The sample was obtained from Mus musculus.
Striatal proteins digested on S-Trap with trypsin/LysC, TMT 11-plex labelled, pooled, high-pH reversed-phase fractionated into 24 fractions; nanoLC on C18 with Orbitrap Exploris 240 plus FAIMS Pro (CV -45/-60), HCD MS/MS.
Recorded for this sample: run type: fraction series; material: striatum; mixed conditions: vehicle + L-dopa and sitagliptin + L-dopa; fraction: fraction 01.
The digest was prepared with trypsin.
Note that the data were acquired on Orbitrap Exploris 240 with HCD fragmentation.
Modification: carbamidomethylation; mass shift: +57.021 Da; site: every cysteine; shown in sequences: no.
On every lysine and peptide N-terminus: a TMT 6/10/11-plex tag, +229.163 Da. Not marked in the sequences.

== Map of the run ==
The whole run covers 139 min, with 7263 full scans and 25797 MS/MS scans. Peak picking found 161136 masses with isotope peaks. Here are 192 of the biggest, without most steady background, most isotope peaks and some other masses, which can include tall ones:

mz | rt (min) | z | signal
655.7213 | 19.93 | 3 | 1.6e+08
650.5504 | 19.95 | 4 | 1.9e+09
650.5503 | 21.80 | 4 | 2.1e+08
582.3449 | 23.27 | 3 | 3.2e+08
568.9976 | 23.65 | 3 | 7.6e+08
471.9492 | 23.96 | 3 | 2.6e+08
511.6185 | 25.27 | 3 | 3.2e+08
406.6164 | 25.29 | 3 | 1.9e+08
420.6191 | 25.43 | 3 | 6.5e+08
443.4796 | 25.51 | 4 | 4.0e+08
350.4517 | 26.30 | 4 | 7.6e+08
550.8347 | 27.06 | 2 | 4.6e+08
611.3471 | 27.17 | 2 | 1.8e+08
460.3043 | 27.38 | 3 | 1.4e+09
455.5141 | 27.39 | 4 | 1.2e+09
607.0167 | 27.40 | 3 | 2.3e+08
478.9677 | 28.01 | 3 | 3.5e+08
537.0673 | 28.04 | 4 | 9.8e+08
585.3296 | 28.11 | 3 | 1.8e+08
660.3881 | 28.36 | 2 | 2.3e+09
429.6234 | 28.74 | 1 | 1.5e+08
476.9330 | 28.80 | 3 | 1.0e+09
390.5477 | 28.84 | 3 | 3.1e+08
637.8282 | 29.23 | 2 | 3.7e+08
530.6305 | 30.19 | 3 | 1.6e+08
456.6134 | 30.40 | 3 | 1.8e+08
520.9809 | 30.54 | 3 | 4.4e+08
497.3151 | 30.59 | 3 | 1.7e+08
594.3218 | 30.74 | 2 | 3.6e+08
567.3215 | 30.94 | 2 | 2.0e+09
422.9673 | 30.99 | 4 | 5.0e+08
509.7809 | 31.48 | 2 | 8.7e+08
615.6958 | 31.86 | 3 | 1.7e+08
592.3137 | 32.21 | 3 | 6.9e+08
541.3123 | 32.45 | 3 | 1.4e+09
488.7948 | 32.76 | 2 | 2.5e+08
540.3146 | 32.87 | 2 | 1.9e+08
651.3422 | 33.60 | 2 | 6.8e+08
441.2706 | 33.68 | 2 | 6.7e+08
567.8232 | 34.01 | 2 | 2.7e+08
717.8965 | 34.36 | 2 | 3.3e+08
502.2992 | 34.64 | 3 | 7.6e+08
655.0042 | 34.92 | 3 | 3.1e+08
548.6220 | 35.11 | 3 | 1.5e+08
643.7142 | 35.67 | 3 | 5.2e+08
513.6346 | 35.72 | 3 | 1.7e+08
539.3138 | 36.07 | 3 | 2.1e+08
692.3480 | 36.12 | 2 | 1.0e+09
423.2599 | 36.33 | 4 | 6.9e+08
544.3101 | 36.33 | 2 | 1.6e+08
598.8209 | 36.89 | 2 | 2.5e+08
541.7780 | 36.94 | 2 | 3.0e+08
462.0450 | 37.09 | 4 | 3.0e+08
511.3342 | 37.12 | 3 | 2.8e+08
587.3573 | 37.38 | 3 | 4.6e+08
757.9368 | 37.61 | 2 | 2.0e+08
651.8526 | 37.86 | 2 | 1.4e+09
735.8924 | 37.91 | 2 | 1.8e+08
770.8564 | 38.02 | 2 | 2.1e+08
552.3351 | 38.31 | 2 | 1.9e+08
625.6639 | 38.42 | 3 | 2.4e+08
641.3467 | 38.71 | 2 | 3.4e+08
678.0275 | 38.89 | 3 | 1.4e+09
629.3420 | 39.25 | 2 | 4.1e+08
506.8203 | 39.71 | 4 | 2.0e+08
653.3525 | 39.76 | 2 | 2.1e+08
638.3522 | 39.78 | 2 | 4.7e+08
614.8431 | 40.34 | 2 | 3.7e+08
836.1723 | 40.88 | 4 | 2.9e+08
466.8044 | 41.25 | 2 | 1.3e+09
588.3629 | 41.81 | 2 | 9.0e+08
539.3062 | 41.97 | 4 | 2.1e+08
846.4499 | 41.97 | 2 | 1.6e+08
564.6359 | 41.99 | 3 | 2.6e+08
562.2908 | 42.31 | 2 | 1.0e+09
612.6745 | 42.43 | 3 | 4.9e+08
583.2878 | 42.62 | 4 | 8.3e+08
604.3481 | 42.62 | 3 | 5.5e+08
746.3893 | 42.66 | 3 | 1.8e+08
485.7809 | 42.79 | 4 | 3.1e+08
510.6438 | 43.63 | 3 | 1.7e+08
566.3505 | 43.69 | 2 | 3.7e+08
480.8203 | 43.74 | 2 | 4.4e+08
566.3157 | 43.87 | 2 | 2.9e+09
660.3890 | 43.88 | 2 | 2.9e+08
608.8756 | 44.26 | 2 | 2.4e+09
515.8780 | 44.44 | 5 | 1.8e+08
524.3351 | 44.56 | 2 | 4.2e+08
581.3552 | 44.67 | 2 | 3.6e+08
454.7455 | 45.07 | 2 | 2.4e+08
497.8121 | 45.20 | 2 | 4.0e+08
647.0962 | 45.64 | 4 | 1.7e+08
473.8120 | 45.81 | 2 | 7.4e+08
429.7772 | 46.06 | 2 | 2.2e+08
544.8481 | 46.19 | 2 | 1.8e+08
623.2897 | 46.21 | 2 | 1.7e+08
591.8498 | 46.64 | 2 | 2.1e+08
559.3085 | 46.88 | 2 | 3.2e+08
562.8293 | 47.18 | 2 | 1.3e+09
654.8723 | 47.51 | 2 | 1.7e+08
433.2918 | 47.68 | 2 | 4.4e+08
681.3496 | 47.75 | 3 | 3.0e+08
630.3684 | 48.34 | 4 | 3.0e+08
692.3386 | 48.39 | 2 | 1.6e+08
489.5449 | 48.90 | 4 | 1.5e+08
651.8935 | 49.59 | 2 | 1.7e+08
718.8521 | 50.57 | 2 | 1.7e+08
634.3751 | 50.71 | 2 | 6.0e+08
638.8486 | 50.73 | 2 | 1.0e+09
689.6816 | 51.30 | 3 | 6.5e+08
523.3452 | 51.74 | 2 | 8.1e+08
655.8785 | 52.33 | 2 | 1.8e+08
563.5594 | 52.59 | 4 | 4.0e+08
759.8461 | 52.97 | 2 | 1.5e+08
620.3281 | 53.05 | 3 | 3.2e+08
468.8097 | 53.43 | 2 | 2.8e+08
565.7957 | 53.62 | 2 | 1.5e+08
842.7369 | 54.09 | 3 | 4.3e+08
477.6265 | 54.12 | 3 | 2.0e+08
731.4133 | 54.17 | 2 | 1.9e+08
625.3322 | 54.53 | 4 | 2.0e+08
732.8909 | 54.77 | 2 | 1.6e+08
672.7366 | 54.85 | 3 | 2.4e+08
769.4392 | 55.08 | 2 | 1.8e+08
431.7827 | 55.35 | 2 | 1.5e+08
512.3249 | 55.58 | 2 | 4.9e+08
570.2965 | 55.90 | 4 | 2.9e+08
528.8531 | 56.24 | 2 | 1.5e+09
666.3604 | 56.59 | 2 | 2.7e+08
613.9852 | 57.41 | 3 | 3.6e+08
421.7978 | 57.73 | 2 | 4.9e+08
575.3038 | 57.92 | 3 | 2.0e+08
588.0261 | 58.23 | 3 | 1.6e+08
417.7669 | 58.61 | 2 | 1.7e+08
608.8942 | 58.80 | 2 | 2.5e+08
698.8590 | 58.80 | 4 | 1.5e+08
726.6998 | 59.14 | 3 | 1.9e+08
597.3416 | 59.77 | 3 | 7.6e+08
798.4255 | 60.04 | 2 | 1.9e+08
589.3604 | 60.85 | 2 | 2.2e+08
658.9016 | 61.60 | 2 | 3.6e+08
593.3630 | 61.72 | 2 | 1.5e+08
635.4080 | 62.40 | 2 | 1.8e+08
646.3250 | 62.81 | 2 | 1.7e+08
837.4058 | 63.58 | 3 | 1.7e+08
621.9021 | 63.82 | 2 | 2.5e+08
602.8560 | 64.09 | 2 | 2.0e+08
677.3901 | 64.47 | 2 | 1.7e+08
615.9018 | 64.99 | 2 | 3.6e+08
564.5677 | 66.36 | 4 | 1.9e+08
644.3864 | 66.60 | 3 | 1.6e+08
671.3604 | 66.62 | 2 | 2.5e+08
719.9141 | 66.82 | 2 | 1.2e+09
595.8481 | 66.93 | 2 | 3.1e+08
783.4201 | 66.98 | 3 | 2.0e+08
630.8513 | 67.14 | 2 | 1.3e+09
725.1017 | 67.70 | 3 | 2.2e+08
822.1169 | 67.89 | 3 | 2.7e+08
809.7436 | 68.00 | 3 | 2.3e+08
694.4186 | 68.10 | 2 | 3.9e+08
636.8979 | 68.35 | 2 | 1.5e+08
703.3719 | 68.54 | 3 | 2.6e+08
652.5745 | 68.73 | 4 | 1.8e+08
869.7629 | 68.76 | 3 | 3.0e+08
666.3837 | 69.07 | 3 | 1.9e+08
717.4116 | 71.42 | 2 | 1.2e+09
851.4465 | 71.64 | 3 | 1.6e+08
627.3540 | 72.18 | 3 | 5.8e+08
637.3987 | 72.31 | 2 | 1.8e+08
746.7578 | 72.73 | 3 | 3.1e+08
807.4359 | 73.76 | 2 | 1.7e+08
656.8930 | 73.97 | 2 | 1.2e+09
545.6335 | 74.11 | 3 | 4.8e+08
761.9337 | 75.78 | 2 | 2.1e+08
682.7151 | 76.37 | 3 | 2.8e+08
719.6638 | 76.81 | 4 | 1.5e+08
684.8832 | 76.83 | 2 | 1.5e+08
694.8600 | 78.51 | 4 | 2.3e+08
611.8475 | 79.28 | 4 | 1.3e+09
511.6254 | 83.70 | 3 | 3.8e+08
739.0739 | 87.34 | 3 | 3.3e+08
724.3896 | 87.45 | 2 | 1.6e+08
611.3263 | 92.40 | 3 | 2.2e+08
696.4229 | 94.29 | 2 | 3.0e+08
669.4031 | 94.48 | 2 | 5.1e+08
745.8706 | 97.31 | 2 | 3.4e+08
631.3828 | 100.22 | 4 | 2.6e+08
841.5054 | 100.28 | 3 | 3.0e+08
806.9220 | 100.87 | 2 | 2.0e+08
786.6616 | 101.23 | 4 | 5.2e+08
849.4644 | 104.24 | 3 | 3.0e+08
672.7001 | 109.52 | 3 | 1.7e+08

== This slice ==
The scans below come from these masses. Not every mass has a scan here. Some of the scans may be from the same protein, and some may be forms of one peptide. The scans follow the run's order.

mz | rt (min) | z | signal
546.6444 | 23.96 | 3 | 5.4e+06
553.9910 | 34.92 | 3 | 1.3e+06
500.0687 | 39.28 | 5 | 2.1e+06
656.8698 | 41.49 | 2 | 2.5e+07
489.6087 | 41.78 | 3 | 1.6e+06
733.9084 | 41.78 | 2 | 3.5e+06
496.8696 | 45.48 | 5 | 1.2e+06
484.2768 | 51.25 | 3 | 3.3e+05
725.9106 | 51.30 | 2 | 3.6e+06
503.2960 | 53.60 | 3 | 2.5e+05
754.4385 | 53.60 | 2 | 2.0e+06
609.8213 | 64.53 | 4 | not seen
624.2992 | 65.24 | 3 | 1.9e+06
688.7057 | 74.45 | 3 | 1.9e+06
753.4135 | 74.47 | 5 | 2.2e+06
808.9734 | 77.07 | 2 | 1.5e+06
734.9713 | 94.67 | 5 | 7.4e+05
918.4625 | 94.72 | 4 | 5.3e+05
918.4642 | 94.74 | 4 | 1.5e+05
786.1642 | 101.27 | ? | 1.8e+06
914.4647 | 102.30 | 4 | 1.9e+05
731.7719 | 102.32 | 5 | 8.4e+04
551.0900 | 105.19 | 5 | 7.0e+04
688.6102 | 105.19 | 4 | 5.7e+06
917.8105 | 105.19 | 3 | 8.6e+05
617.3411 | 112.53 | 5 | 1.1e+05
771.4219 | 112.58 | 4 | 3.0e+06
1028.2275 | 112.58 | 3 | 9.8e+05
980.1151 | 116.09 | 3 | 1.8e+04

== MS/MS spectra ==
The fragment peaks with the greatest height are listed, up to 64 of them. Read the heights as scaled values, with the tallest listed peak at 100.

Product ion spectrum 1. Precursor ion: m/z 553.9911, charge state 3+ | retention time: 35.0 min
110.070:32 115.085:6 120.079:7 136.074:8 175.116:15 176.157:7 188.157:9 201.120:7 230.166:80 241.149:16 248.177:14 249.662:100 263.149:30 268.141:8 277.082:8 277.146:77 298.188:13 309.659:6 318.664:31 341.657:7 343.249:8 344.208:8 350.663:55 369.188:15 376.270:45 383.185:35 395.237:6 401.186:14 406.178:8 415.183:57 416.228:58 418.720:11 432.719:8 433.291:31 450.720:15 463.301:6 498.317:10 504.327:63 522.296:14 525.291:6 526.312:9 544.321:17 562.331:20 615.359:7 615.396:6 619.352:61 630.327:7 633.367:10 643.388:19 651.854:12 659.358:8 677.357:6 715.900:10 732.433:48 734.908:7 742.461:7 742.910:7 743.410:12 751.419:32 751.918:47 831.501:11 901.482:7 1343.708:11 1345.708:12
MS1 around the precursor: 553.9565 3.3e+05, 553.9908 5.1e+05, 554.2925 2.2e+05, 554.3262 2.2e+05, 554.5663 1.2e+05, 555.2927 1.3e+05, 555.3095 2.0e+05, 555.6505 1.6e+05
Assigned peaks: {"y1": 376.270, "y3": 633.367, "y4^2": 395.237, "y9^2": 659.358, "b1": 343.249, "b3": 544.321, "b4": 643.388, "b5": 742.461, "y3-H2O": 615.359, "y5-NH3": 901.482, "b3-H2O": 526.312, "a4": 615.396, "whole tag": 230.166}
Peptide matches:
- LNSVVERQEK 0.90

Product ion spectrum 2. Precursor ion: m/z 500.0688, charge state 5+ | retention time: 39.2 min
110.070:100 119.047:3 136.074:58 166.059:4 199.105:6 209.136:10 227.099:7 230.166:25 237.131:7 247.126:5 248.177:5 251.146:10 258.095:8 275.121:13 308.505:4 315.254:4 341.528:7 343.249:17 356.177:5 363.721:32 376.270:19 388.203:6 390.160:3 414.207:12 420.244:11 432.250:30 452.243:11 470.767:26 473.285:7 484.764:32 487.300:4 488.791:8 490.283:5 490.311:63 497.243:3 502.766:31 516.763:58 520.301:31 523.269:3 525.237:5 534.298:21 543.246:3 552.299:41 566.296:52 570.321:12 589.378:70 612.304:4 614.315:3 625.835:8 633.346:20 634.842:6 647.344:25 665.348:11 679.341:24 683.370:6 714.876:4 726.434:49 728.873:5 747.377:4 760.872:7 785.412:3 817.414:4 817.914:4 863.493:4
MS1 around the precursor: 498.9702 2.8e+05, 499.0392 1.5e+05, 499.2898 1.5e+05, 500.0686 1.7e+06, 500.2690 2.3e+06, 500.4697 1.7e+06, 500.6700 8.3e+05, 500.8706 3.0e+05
Assigned peaks: {"y1": 376.270, "y2": 490.311, "y3": 589.378, "y4": 726.434, "y4^2": 363.721, "y5": 863.493, "y5^2": 432.250, "y6^2": 488.791, "y7^2": 570.321, "y8^2": 634.842, "y9^2": 683.370, "b1": 343.249, "b2": 490.283, "b4": 747.377, "b5^2": 452.243, "b6^2": 516.763, "b7^2": 566.296, "b9^2": 679.341, "b10^2": 760.872, "b11^2": 817.414, "y2-NH3": 473.285, "y8-H2O^2": 625.835, "a1": 315.254, "int PE-CO": 199.105, "int HV-CO": 209.136, "int PE": 227.099, "int HV": 237.131, "int HH-CO": 247.126, "int LH": 251.146, "int HH": 275.121, "int LHH": 388.203, "int PEY": 390.160, "int YLH": 414.207, "int QERE": 543.246, "imm(H)": 110.070, "imm(Y)": 136.074, "whole tag": 230.166, "b11^2+i": 817.914}
Peptide matches:
- LM(ox)QEREVPEYLHHVNK 0.99

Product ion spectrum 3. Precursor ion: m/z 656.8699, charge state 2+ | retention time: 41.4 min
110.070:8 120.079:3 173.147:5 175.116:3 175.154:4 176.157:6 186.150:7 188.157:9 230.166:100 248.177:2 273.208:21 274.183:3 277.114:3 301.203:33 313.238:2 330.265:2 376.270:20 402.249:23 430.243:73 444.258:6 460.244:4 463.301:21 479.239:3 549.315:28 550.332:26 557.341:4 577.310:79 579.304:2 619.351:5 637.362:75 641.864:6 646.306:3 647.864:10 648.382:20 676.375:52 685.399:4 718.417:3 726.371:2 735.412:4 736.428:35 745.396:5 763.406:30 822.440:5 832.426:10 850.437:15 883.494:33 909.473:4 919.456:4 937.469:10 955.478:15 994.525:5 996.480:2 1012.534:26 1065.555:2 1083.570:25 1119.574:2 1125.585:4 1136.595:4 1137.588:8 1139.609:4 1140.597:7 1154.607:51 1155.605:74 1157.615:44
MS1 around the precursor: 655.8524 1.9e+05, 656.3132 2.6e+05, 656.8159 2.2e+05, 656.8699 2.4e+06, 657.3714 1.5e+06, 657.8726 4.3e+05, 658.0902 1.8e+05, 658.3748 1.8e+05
Assigned peaks: {"y1": 376.270, "y2": 463.301, "y3": 550.332, "y4": 637.362, "y5": 736.428, "y6": 883.494, "y7": 1012.534, "b1": 301.203, "b2": 430.243, "b3": 577.310, "b4": 676.375, "b5": 763.406, "b6": 850.437, "b7": 937.469, "y4-H2O": 619.351, "y5-H2O": 718.417, "y7-H2O": 994.525, "b5-H2O": 745.396, "b6-H2O": 832.426, "b7-H2O": 919.456, "a1": 273.208, "a2": 402.249, "a3": 549.315, "a4": 648.382, "a5": 735.412, "a6": 822.440, "a7": 909.473, "precursor-H2O^2": 647.864, "int EF": 277.114, "imm(F)": 120.079, "whole tag": 230.166}
Peptide matches:
- AEFVSSSK 0.99

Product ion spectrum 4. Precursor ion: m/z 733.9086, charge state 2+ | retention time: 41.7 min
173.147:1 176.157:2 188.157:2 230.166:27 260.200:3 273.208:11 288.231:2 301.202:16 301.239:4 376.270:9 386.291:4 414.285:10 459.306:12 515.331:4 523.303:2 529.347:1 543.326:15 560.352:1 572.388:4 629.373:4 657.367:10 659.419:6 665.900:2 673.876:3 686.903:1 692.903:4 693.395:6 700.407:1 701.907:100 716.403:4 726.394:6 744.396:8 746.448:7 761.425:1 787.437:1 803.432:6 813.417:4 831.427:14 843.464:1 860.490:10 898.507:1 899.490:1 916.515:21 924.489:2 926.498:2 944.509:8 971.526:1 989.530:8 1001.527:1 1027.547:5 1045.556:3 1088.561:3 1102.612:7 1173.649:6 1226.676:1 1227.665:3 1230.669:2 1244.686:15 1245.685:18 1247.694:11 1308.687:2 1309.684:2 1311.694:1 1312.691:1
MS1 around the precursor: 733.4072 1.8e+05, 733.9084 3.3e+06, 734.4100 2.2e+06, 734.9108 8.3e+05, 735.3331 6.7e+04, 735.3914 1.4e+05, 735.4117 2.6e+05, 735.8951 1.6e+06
Assigned peaks: {"y1": 376.270, "y2": 523.303, "y6": 924.489, "b1": 301.202, "b2": 414.285, "b3": 543.326, "b4": 657.367, "b5": 744.396, "b6": 831.427, "b7": 944.509, "y2-CH4SO": 459.306, "y3-CH4SO": 572.388, "y4-CH4SO": 659.419, "y5-CH4SO": 746.448, "y6-CH4SO": 860.490, "y7-CH4SO": 989.530, "y8-CH4SO": 1102.612, "b5-H2O": 726.394, "b6-H2O": 813.417, "b7-H2O": 926.498, "b8-CH4SO": 1027.547, "a1": 273.208, "a2": 386.291, "a3": 515.331, "a4": 629.373, "a5": 716.403, "a6": 803.432, "a7": 916.515, "precursor-CH4SO^2": 701.907, "whole tag": 230.166}
Peptide matches:
- ALENSSIM(ox)K 0.99

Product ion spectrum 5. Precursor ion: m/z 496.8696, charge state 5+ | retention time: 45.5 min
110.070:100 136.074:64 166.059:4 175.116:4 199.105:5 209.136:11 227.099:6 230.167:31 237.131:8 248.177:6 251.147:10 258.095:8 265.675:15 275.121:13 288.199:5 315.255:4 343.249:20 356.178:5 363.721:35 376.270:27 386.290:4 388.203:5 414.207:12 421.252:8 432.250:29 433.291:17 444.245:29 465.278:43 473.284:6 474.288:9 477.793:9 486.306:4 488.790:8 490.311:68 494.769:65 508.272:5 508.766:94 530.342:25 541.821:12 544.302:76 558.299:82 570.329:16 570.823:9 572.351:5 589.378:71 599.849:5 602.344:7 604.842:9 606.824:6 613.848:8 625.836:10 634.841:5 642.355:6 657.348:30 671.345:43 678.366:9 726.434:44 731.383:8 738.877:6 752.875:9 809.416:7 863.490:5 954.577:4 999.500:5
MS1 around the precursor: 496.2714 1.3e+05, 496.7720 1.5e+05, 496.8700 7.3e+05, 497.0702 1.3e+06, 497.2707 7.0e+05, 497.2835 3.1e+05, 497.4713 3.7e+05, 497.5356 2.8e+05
Relative to scan 2, this peptide measures about 16.00 Da lighter. The peaks in common include scan 2's y2, y3, y4, y4^2, y5, y5^2, y6^2 and y8^2. Moved by the same mass, divided by the ion's charge: scan 2's b2 to 474.288, b4 to 731.383, b5^2 to 444.245, b6^2 to 508.766, b7^2 to 558.299.
Assigned peaks: {"y1": 376.270, "y2": 490.311, "y3": 589.378, "y4": 726.434, "y4^2": 363.721, "y5": 863.490, "y5^2": 432.250, "y6^2": 488.790, "y8^2": 634.841, "b1": 343.249, "b2": 474.288, "b3": 602.344, "b4": 731.383, "b5^2": 444.245, "b6^2": 508.766, "b7^2": 558.299, "b8^2": 606.824, "b9^2": 671.345, "b10^2": 752.875, "b11^2": 809.416, "y2-NH3": 473.284, "y3-NH3": 572.351, "y8-H2O^2": 625.836, "b6-NH3": 999.500, "a1": 315.255, "int PE-CO": 199.105, "int HV-CO": 209.136, "int PE": 227.099, "int HV": 237.131, "int LH": 251.147, "int HH": 275.121, "int LHH": 388.203, "int YLH": 414.207, "imm(H)": 110.070, "imm(Y)": 136.074, "whole tag": 230.167}
Peptide matches:
- LMQEREVPEYLHHVNK 0.99

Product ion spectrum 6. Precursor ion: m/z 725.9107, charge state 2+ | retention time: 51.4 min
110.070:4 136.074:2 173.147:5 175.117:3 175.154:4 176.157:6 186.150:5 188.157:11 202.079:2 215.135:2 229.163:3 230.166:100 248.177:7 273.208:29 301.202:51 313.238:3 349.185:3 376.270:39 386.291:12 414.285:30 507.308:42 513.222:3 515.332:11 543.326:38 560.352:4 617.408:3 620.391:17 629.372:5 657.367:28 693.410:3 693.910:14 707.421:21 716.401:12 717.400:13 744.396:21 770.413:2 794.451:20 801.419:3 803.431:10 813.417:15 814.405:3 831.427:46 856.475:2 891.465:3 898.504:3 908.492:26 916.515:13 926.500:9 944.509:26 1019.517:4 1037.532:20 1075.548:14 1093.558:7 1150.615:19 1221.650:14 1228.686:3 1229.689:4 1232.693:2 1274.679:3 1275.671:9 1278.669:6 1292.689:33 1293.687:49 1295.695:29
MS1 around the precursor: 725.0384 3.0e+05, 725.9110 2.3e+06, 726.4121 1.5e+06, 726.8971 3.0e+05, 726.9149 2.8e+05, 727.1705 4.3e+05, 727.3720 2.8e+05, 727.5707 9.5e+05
Against scan 4, this peptide measures about 16.00 Da lighter. Shared peaks include that scan's b1, b2, b3, b4, b5, b6, b7 and y1. Moved by the same mass: that scan's y2 to 507.308, y6 to 908.492.
Assigned peaks: {"y1": 376.270, "y2": 507.308, "y3": 620.391, "y4": 707.421, "y5": 794.451, "y6": 908.492, "y7": 1037.532, "y8": 1150.615, "b1": 301.202, "b2": 414.285, "b3": 543.326, "b4": 657.367, "b5": 744.396, "b6": 831.427, "b7": 944.509, "b8": 1075.548, "y6-NH3": 891.465, "y7-H2O": 1019.517, "b6-H2O": 813.417, "b6-NH3": 814.405, "b7-H2O": 926.500, "a1": 273.208, "a2": 386.291, "a3": 515.332, "a4": 629.372, "a5": 716.401, "a6": 803.431, "a7": 916.515, "precursor-NH3^2": 717.400, "int NS": 202.079, "whole tag": 230.166}
Peptide matches:
- ALENSSIMK 0.99

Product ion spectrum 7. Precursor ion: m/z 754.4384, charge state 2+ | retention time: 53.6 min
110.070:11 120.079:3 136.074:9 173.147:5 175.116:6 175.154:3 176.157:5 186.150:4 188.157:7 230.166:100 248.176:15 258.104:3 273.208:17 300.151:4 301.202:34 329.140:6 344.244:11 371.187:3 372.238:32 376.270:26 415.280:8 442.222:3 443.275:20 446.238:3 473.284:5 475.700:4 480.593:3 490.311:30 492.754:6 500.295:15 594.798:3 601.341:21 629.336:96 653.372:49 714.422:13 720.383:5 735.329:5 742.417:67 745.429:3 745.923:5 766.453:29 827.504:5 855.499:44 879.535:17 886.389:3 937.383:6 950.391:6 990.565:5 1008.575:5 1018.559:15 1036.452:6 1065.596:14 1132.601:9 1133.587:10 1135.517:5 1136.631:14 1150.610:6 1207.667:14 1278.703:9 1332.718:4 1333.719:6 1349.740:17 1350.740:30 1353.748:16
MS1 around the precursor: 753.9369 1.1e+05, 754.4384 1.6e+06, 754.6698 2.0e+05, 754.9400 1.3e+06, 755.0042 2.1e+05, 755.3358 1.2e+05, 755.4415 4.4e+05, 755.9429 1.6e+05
Assigned peaks: {"y1": 376.270, "y2": 490.311, "y3": 653.372, "y4": 766.453, "y5": 879.535, "y6": 1008.575, "y7": 1065.596, "y8": 1136.631, "y9": 1207.667, "b1": 301.202, "b2": 372.238, "b3": 443.275, "b4": 500.295, "b5": 629.336, "b6": 742.417, "b7": 855.499, "b8": 1018.559, "b9": 1132.601, "y2-NH3": 473.284, "y6-H2O": 990.565, "a1": 273.208, "a2": 344.244, "a3": 415.280, "a5": 601.341, "a6": 714.422, "a7": 827.504, "precursor-H2O^2": 745.429, "precursor-NH3^2": 745.923, "int AGE": 258.104, "int GEI": 300.151, "int AAGE": 329.140, "int AGEI": 371.187, "imm(Y)": 136.074, "whole tag": 230.166}
Peptide matches:
- AAAGEIIYNK 0.99

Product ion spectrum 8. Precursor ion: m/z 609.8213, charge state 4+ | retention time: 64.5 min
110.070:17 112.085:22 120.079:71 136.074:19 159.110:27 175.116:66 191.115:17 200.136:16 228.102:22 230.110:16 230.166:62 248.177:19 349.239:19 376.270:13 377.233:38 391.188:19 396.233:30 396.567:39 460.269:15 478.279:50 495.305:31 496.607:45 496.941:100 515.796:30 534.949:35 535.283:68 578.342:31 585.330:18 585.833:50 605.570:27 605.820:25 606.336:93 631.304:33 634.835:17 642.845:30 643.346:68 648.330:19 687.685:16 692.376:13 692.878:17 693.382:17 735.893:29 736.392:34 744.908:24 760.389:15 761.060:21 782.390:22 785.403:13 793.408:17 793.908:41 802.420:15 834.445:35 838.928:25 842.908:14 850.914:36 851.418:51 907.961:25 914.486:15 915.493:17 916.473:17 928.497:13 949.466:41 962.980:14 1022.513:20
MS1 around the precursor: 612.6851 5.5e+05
Assigned peaks: {"y1": 175.116, "y3": 391.188, "y5": 648.330, "y9^2": 515.796, "y10^3": 396.233, "y13^3": 496.607, "y14^3": 534.949, "b1": 377.233, "b2": 478.279, "b3": 606.336, "b5": 834.445, "b6": 949.466, "y5-NH3": 631.304, "y8-NH3": 914.486, "y10-NH3^2": 585.330, "y11-NH3^2": 642.845, "y12-NH3^2": 692.376, "y13-NH3^2": 735.893, "y14-NH3^2": 793.408, "y15-NH3^2": 850.914, "b2-H2O": 460.269, "a1": 349.239, "a3": 578.342, "precursor-NH3^4": 605.570, "int TQ": 230.110, "imm(R-NH3)": 112.085, "imm(F)": 120.079, "whole tag": 230.166, "y10^3+i": 396.567, "precursor-NH3^4+i": 605.820, "y12-NH3^2+i": 692.878, "y12-NH3^2+2i": 693.382, "y13-NH3^2+i": 736.392, "y15-NH3^2+i": 851.418, "y8-NH3+i": 915.493}
Peptide matches:
- FTQLDDSVDRVGLITRSER 0.95

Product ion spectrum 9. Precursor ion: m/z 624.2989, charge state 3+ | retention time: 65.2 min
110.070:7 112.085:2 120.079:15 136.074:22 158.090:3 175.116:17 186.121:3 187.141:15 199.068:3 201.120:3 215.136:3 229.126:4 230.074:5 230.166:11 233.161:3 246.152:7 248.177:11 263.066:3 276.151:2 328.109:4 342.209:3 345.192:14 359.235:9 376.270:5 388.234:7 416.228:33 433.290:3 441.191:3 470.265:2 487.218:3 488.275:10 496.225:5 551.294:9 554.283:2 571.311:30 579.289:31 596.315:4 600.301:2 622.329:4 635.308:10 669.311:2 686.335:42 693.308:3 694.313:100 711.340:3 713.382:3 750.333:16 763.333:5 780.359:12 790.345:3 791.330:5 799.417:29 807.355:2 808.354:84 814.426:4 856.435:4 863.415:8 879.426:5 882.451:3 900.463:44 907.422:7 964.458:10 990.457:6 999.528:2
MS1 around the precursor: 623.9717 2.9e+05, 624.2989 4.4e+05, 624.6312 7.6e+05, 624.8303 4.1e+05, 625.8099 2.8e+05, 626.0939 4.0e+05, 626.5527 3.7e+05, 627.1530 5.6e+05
Assigned peaks: {"y1": 175.116, "y2": 246.152, "y3": 359.235, "y4": 488.275, "y5": 635.308, "y6": 750.333, "y7": 863.415, "y8": 964.458, "b1": 345.192, "b2": 416.228, "b3": 579.289, "b4": 694.313, "b5": 808.354, "b6": 907.422, "y1-NH3": 158.090, "y2-NH3": 229.126, "y3-NH3": 342.209, "y4-H2O": 470.265, "y5-CH4SO": 571.311, "y6-CH4SO": 686.335, "y7-CH4SO": 799.417, "y8-CH4SO": 900.463, "y9-CH4SO": 999.528, "b5-H2O": 790.345, "b5-NH3": 791.330, "b7-H2O": 990.457, "a2": 388.234, "a3": 551.294, "a5": 780.359, "a6": 879.426, "int TL-CO": 187.141, "int VT": 201.120, "int TL": 215.136, "int DN": 230.074, "int DM(ox)": 263.066, "imm(R-NH3)": 112.085, "imm(Y)": 136.074, "whole tag": 230.166}
Peptide matches:
- DAYDNVTLDM(ox)ELAR 0.99

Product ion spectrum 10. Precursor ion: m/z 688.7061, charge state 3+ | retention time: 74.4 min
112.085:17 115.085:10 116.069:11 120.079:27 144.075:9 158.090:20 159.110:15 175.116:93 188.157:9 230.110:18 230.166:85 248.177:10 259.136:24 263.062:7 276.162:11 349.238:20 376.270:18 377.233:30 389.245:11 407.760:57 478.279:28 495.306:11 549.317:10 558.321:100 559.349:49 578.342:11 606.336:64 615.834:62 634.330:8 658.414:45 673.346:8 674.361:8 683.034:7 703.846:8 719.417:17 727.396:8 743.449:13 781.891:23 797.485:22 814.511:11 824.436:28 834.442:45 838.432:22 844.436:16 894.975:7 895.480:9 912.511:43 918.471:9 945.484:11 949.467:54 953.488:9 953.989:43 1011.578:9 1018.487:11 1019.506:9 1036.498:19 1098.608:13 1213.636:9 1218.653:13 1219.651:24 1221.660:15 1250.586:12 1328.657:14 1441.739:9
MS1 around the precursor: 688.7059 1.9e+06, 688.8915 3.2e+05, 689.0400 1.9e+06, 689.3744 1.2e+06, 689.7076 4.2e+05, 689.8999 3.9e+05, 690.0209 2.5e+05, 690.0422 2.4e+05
Against scan 8, this peptide measures about 372.16 Da lighter. Shared peaks include that scan's b1, b2, b3, b5, b6 and y1. Shifted by that mass: that scan's y5 to 276.162 (y2 here).
Assigned peaks: {"y1": 175.116, "y2": 276.162, "y3": 389.245, "y5": 559.349, "y6": 658.414, "y7": 814.511, "y7^2": 407.760, "y10^2": 558.321, "y11^2": 615.834, "y12^2": 673.346, "y15^2": 844.436, "b1": 377.233, "b2": 478.279, "b3": 606.336, "b4": 719.417, "b5": 834.442, "b6": 949.467, "b7": 1036.498, "b9": 1250.586, "b10^2": 703.846, "b12^2": 781.891, "b13^2": 838.432, "b14^2": 894.975, "y1-NH3": 158.090, "y2-NH3": 259.136, "y7-NH3": 797.485, "y8-NH3": 912.511, "y9-NH3": 1011.578, "y10-NH3": 1098.608, "y10-H2O^2": 549.317, "y11-NH3": 1213.636, "y12-NH3": 1328.657, "y13-NH3": 1441.739, "b7-H2O": 1018.487, "a1": 349.238, "a3": 578.342, "precursor-NH3^3": 683.034, "int TQ": 230.110, "imm(R-NH3)": 112.085, "imm(F)": 120.079, "whole tag": 230.166, "b14^2+i": 895.480}
Peptide matches:
- FTQLDDSVDRVGLITR 0.99

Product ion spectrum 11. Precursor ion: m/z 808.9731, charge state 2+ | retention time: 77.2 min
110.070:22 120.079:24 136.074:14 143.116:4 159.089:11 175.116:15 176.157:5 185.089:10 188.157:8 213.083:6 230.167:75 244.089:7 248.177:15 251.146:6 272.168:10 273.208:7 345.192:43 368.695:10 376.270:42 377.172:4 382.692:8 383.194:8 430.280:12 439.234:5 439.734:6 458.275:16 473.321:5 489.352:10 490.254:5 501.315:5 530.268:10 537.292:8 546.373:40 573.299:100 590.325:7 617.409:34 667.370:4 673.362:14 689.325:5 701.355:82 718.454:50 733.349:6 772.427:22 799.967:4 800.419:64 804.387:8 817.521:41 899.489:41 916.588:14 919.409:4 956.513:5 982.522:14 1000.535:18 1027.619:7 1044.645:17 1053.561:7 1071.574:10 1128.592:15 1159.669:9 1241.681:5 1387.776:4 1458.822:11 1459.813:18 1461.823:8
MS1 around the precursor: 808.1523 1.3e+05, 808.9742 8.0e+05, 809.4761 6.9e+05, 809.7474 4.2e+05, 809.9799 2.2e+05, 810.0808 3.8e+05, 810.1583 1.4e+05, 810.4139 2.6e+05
Assigned peaks: {"y1": 376.270, "y2": 489.352, "y3": 546.373, "y4": 617.409, "y5": 718.454, "y6": 817.521, "y7": 916.588, "y8": 1044.645, "y9": 1159.669, "b1": 345.192, "b2": 458.275, "b3": 573.299, "b4": 701.355, "b5": 800.419, "b6": 899.489, "b7": 1000.535, "b8": 1071.574, "b9": 1128.592, "b10": 1241.681, "y8-NH3": 1027.619, "b7-H2O": 982.522, "b8-H2O": 1053.561, "a2": 430.280, "a4": 673.362, "a5": 772.427, "precursor-H2O^2": 799.967, "int DQ": 244.089, "whole tag": 230.167}
Peptide matches:
- DIDQVVTAGLK 0.99

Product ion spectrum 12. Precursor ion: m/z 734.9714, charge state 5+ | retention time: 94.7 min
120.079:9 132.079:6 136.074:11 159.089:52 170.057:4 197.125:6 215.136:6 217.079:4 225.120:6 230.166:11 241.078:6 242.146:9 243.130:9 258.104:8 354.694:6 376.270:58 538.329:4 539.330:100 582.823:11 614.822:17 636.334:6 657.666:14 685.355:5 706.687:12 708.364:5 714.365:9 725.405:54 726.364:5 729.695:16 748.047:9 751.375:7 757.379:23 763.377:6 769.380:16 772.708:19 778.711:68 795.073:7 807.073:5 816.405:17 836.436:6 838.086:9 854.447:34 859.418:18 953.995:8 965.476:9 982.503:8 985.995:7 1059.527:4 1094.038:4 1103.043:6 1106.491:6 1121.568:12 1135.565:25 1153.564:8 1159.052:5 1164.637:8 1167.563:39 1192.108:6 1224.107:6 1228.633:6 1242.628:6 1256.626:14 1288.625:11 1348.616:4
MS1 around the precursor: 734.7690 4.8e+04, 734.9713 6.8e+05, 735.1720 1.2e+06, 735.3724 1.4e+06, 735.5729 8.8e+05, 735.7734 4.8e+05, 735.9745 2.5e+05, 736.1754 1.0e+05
Assigned peaks: {"y1": 376.270, "y2": 539.330, "y3": 725.405, "y4": 854.447, "y5": 982.503, "b8": 1228.633, "b8^2": 614.822, "b14^2": 985.995, "b14^3": 657.666, "b15^2": 1059.527, "b15^3": 706.687, "b16^2": 1103.043, "b17^2": 1167.563, "b17^3": 778.711, "b18^2": 1224.107, "b18^3": 816.405, "b19^2": 1288.625, "b19^3": 859.418, "y3-NH3^2": 354.694, "y4-H2O": 836.436, "y5-NH3": 965.476, "b8-CH4SO": 1164.637, "b16-H2O^2": 1094.038, "b17-NH3^2": 1159.052, "int EL-CO": 215.136, "int SE": 217.079, "int EL-H2O": 225.120, "int LQ": 242.146, "int EL": 243.130, "int QE": 258.104, "imm(F)": 120.079, "imm(Y)": 136.074, "imm(W)": 159.089, "whole tag": 230.166}
Peptide matches:
- LRPEM(ox)LQDLRENTEFSELELQEWYK 0.99

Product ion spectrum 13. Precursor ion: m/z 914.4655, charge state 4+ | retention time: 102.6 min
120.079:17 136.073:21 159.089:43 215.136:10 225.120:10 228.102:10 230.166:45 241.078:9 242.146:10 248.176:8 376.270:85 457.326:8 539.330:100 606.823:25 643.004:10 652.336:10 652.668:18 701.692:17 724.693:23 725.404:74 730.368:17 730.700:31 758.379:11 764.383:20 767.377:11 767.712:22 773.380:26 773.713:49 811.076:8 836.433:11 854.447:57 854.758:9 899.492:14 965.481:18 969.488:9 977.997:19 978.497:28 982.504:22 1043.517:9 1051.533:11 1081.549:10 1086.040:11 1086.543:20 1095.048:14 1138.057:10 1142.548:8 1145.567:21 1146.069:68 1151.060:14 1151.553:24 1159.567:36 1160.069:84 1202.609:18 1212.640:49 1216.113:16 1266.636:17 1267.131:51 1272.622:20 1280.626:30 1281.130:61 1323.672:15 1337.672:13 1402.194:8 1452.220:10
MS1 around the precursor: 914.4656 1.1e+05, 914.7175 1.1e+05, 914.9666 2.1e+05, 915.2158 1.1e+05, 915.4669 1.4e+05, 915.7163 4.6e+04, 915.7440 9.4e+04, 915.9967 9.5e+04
Compared with scan 12, this peptide measures about 15.99 Da lighter. Shared peaks include scan 12's y1, y2, y3, y4 and y5. Moved by the same mass, divided by the ion's charge: scan 12's b8 to 1212.640, b8^2 to 606.823, b14^2 to 977.997, b14^3 to 652.336, b15^2 to 1051.533.
Assigned peaks: {"y1": 376.270, "y2": 539.330, "y3": 725.404, "y4": 854.447, "y5": 982.504, "b8": 1212.640, "b8^2": 606.823, "b14^2": 977.997, "b14^3": 652.336, "b15^2": 1051.533, "b16^2": 1095.048, "b16^3": 730.368, "b17^2": 1159.567, "b17^3": 773.380, "b18^2": 1216.113, "b18^3": 811.076, "b19^2": 1280.626, "y4-H2O": 836.433, "y5-NH3": 965.481, "b14-NH3^2": 969.488, "b16-H2O^2": 1086.040, "b16-NH3^2": 1086.543, "b17-NH3^2": 1151.060, "int LQ": 242.146, "imm(F)": 120.079, "imm(Y)": 136.073, "imm(W)": 159.089, "whole tag": 230.166, "b14^3+i": 652.668, "b16^3+i": 730.700, "b17^3+i": 773.713, "b14^2+i": 978.497, "b17-NH3^2+i": 1151.553, "b17^2+i": 1160.069, "b19^2+i": 1281.130}
Peptide matches:
- LRPEMLQDLRENTEFSELELQEWYK 0.99

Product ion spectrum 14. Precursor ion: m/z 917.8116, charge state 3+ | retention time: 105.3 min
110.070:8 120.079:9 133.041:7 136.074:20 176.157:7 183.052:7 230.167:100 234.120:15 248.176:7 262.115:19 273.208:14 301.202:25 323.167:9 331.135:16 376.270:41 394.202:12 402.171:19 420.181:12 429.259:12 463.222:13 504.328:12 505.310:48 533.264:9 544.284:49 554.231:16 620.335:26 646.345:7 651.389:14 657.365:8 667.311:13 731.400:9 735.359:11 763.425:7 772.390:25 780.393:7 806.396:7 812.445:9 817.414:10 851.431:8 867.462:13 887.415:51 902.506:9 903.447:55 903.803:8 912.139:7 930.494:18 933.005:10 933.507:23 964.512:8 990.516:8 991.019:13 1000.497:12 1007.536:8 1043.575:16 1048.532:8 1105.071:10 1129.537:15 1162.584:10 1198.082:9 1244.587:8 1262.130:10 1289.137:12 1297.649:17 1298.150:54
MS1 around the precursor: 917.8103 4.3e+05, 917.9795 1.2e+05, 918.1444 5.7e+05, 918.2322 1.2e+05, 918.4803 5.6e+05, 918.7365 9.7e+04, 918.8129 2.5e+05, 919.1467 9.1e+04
Assigned peaks: {"y1": 376.270, "y2": 504.328, "y3": 651.389, "y5": 867.462, "y14^2": 933.005, "y15^2": 990.516, "b1": 301.202, "b2": 429.259, "b3": 544.284, "b4": 657.365, "b5": 772.390, "b6": 887.415, "b7": 1000.497, "b8": 1129.537, "a1": 273.208, "precursor-NH3^3": 912.139, "imm(F)": 120.079, "whole tag": 230.167, "y14^2+i": 933.507, "y15^2+i": 991.019}
Peptide matches:
- AQDLDDLENTVATLRSEFQK 0.99

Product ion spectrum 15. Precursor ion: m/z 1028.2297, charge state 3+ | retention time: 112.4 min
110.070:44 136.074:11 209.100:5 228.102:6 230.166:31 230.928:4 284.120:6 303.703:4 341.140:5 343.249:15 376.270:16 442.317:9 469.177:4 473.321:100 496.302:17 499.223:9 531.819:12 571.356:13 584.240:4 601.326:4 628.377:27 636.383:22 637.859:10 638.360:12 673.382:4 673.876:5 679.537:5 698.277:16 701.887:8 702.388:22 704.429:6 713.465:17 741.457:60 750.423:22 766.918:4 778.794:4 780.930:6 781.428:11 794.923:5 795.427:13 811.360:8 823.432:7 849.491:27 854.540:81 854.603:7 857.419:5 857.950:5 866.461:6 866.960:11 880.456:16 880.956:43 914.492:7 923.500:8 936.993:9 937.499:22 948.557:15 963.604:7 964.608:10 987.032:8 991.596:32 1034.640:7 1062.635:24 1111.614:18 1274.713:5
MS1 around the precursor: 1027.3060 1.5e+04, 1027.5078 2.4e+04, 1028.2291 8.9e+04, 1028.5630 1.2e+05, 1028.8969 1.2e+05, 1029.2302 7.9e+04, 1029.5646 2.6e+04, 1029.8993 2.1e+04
Assigned peaks: {"y1": 376.270, "y2": 473.321, "y3": 636.383, "y4": 750.423, "y5": 849.491, "y6": 948.557, "y7": 1111.614, "b1": 343.249, "b2": 442.317, "b3": 571.356, "b4": 628.377, "b5": 741.457, "b6": 854.540, "b7": 991.596, "b7^2": 496.302, "b8": 1062.635, "b8^2": 531.819, "b10": 1274.713, "b10^2": 637.859, "b11^2": 673.382, "b12^2": 701.887, "b13^2": 794.923, "b14^2": 823.432, "b15^2": 880.456, "b16^2": 936.993, "a5": 713.465, "a7": 963.604, "a8": 1034.640, "int HA": 209.100, "int APD": 284.120, "int PDAG": 341.140, "int PDAGWG": 584.240, "imm(H)": 110.070, "imm(Y)": 136.074, "whole tag": 230.166, "b10^2+i": 638.360}
Peptide matches:
- LVEGILHAPDAGWGNLVYVVNYPK 0.99

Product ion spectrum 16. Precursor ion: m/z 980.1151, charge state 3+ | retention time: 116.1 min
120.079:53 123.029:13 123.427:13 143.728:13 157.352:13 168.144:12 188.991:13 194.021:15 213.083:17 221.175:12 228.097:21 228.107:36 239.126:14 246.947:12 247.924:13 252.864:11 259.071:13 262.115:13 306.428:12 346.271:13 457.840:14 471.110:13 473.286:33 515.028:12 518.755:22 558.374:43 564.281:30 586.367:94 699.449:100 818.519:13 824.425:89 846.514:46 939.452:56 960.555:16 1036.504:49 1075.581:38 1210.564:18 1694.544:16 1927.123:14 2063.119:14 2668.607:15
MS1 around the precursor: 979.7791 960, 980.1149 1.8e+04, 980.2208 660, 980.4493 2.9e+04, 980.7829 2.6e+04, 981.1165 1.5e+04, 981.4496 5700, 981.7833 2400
Assigned peaks: {"y4": 564.281, "y6": 824.425, "y7": 939.452, "y8": 1036.504, "y8^2": 518.755, "y10": 1210.564, "b3": 473.286, "b4": 586.367, "b5": 699.449, "b6": 846.514, "b7": 960.555, "b8": 1075.581, "a4": 558.374, "a6": 818.519, "int PN(deam)": 213.083, "int FN": 262.115, "imm(F)": 120.079}
Peptide matches:
- VSGILFNDEM(ox)DDFSSPN(deam)FINQFR 0.99

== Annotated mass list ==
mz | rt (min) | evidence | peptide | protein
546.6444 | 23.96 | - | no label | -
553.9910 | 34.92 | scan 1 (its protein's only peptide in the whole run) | LNSVVERQEK | Tmf1 (rests on one peptide)
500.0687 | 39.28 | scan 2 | LM(ox)QEREVPEYLHHVNK | Cul4b
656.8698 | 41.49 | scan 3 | AEFVSSSK | Lztfl1
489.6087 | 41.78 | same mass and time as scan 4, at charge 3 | ALENSSIM(ox)K | Prodh
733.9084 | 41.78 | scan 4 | ALENSSIM(ox)K | Prodh
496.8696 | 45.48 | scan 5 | LMQEREVPEYLHHVNK | Cul4b
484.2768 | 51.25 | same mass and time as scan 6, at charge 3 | ALENSSIMK | Prodh
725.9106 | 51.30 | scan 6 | ALENSSIMK | Prodh
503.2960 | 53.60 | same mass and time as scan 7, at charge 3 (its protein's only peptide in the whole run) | AAAGEIIYNK | Adgrb2 (rests on one peptide)
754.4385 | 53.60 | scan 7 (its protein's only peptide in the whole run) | AAAGEIIYNK | Adgrb2 (rests on one peptide)
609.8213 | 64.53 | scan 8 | FTQLDDSVDRVGLITRSER | Nosip
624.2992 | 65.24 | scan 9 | DAYDNVTLDM(ox)ELAR | Prodh
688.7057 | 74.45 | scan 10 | FTQLDDSVDRVGLITR | Nosip
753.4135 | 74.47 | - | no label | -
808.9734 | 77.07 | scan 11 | DIDQVVTAGLK | Ggt1
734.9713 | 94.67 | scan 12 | LRPEM(ox)LQDLRENTEFSELELQEWYK | Hpca
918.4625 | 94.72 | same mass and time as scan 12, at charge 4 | LRPEM(ox)LQDLRENTEFSELELQEWYK | Hpca
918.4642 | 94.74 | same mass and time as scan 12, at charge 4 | LRPEM(ox)LQDLRENTEFSELELQEWYK | Hpca
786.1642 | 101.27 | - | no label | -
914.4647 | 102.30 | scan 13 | LRPEMLQDLRENTEFSELELQEWYK | Hpca
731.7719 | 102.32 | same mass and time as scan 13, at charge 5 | LRPEMLQDLRENTEFSELELQEWYK | Hpca
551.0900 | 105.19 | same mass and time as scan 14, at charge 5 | AQDLDDLENTVATLRSEFQK | Lztfl1
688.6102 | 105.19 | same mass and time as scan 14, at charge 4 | AQDLDDLENTVATLRSEFQK | Lztfl1
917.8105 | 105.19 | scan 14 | AQDLDDLENTVATLRSEFQK | Lztfl1
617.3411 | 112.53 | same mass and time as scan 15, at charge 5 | LVEGILHAPDAGWGNLVYVVNYPK | Tardbp
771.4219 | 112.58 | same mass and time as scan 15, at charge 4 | LVEGILHAPDAGWGNLVYVVNYPK | Tardbp
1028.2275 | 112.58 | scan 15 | LVEGILHAPDAGWGNLVYVVNYPK | Tardbp
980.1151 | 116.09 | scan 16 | VSGILFNDEM(ox)DDFSSPN(deam)FINQFR | Ggt1

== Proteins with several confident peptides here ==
- Scans 3 and 14: 2 peptides of Leucine zipper transcription factor-like protein 1 (Lztfl1, Q9JHQ5). These scans cover residues 120-127 and 205-224 of its 299 residues.
- Scans 4, 6 and 9: 2 peptides of Proline dehydrogenase 1, mitochondrial (Prodh, Q9WU79). These scans cover residues 417-430 and 564-572 of its 599 residues.
- Scans 8 and 10: 2 peptides of Nitric oxide synthase-interacting protein (Nosip, Q9D6T0). These scans cover residues 202-220 of its 301 residues.
- Scans 11 and 16: 2 peptides of Glutathione hydrolase 1 proenzyme (Ggt1, Q60928). These scans cover residues 411-433 and 517-527 of its 568 residues.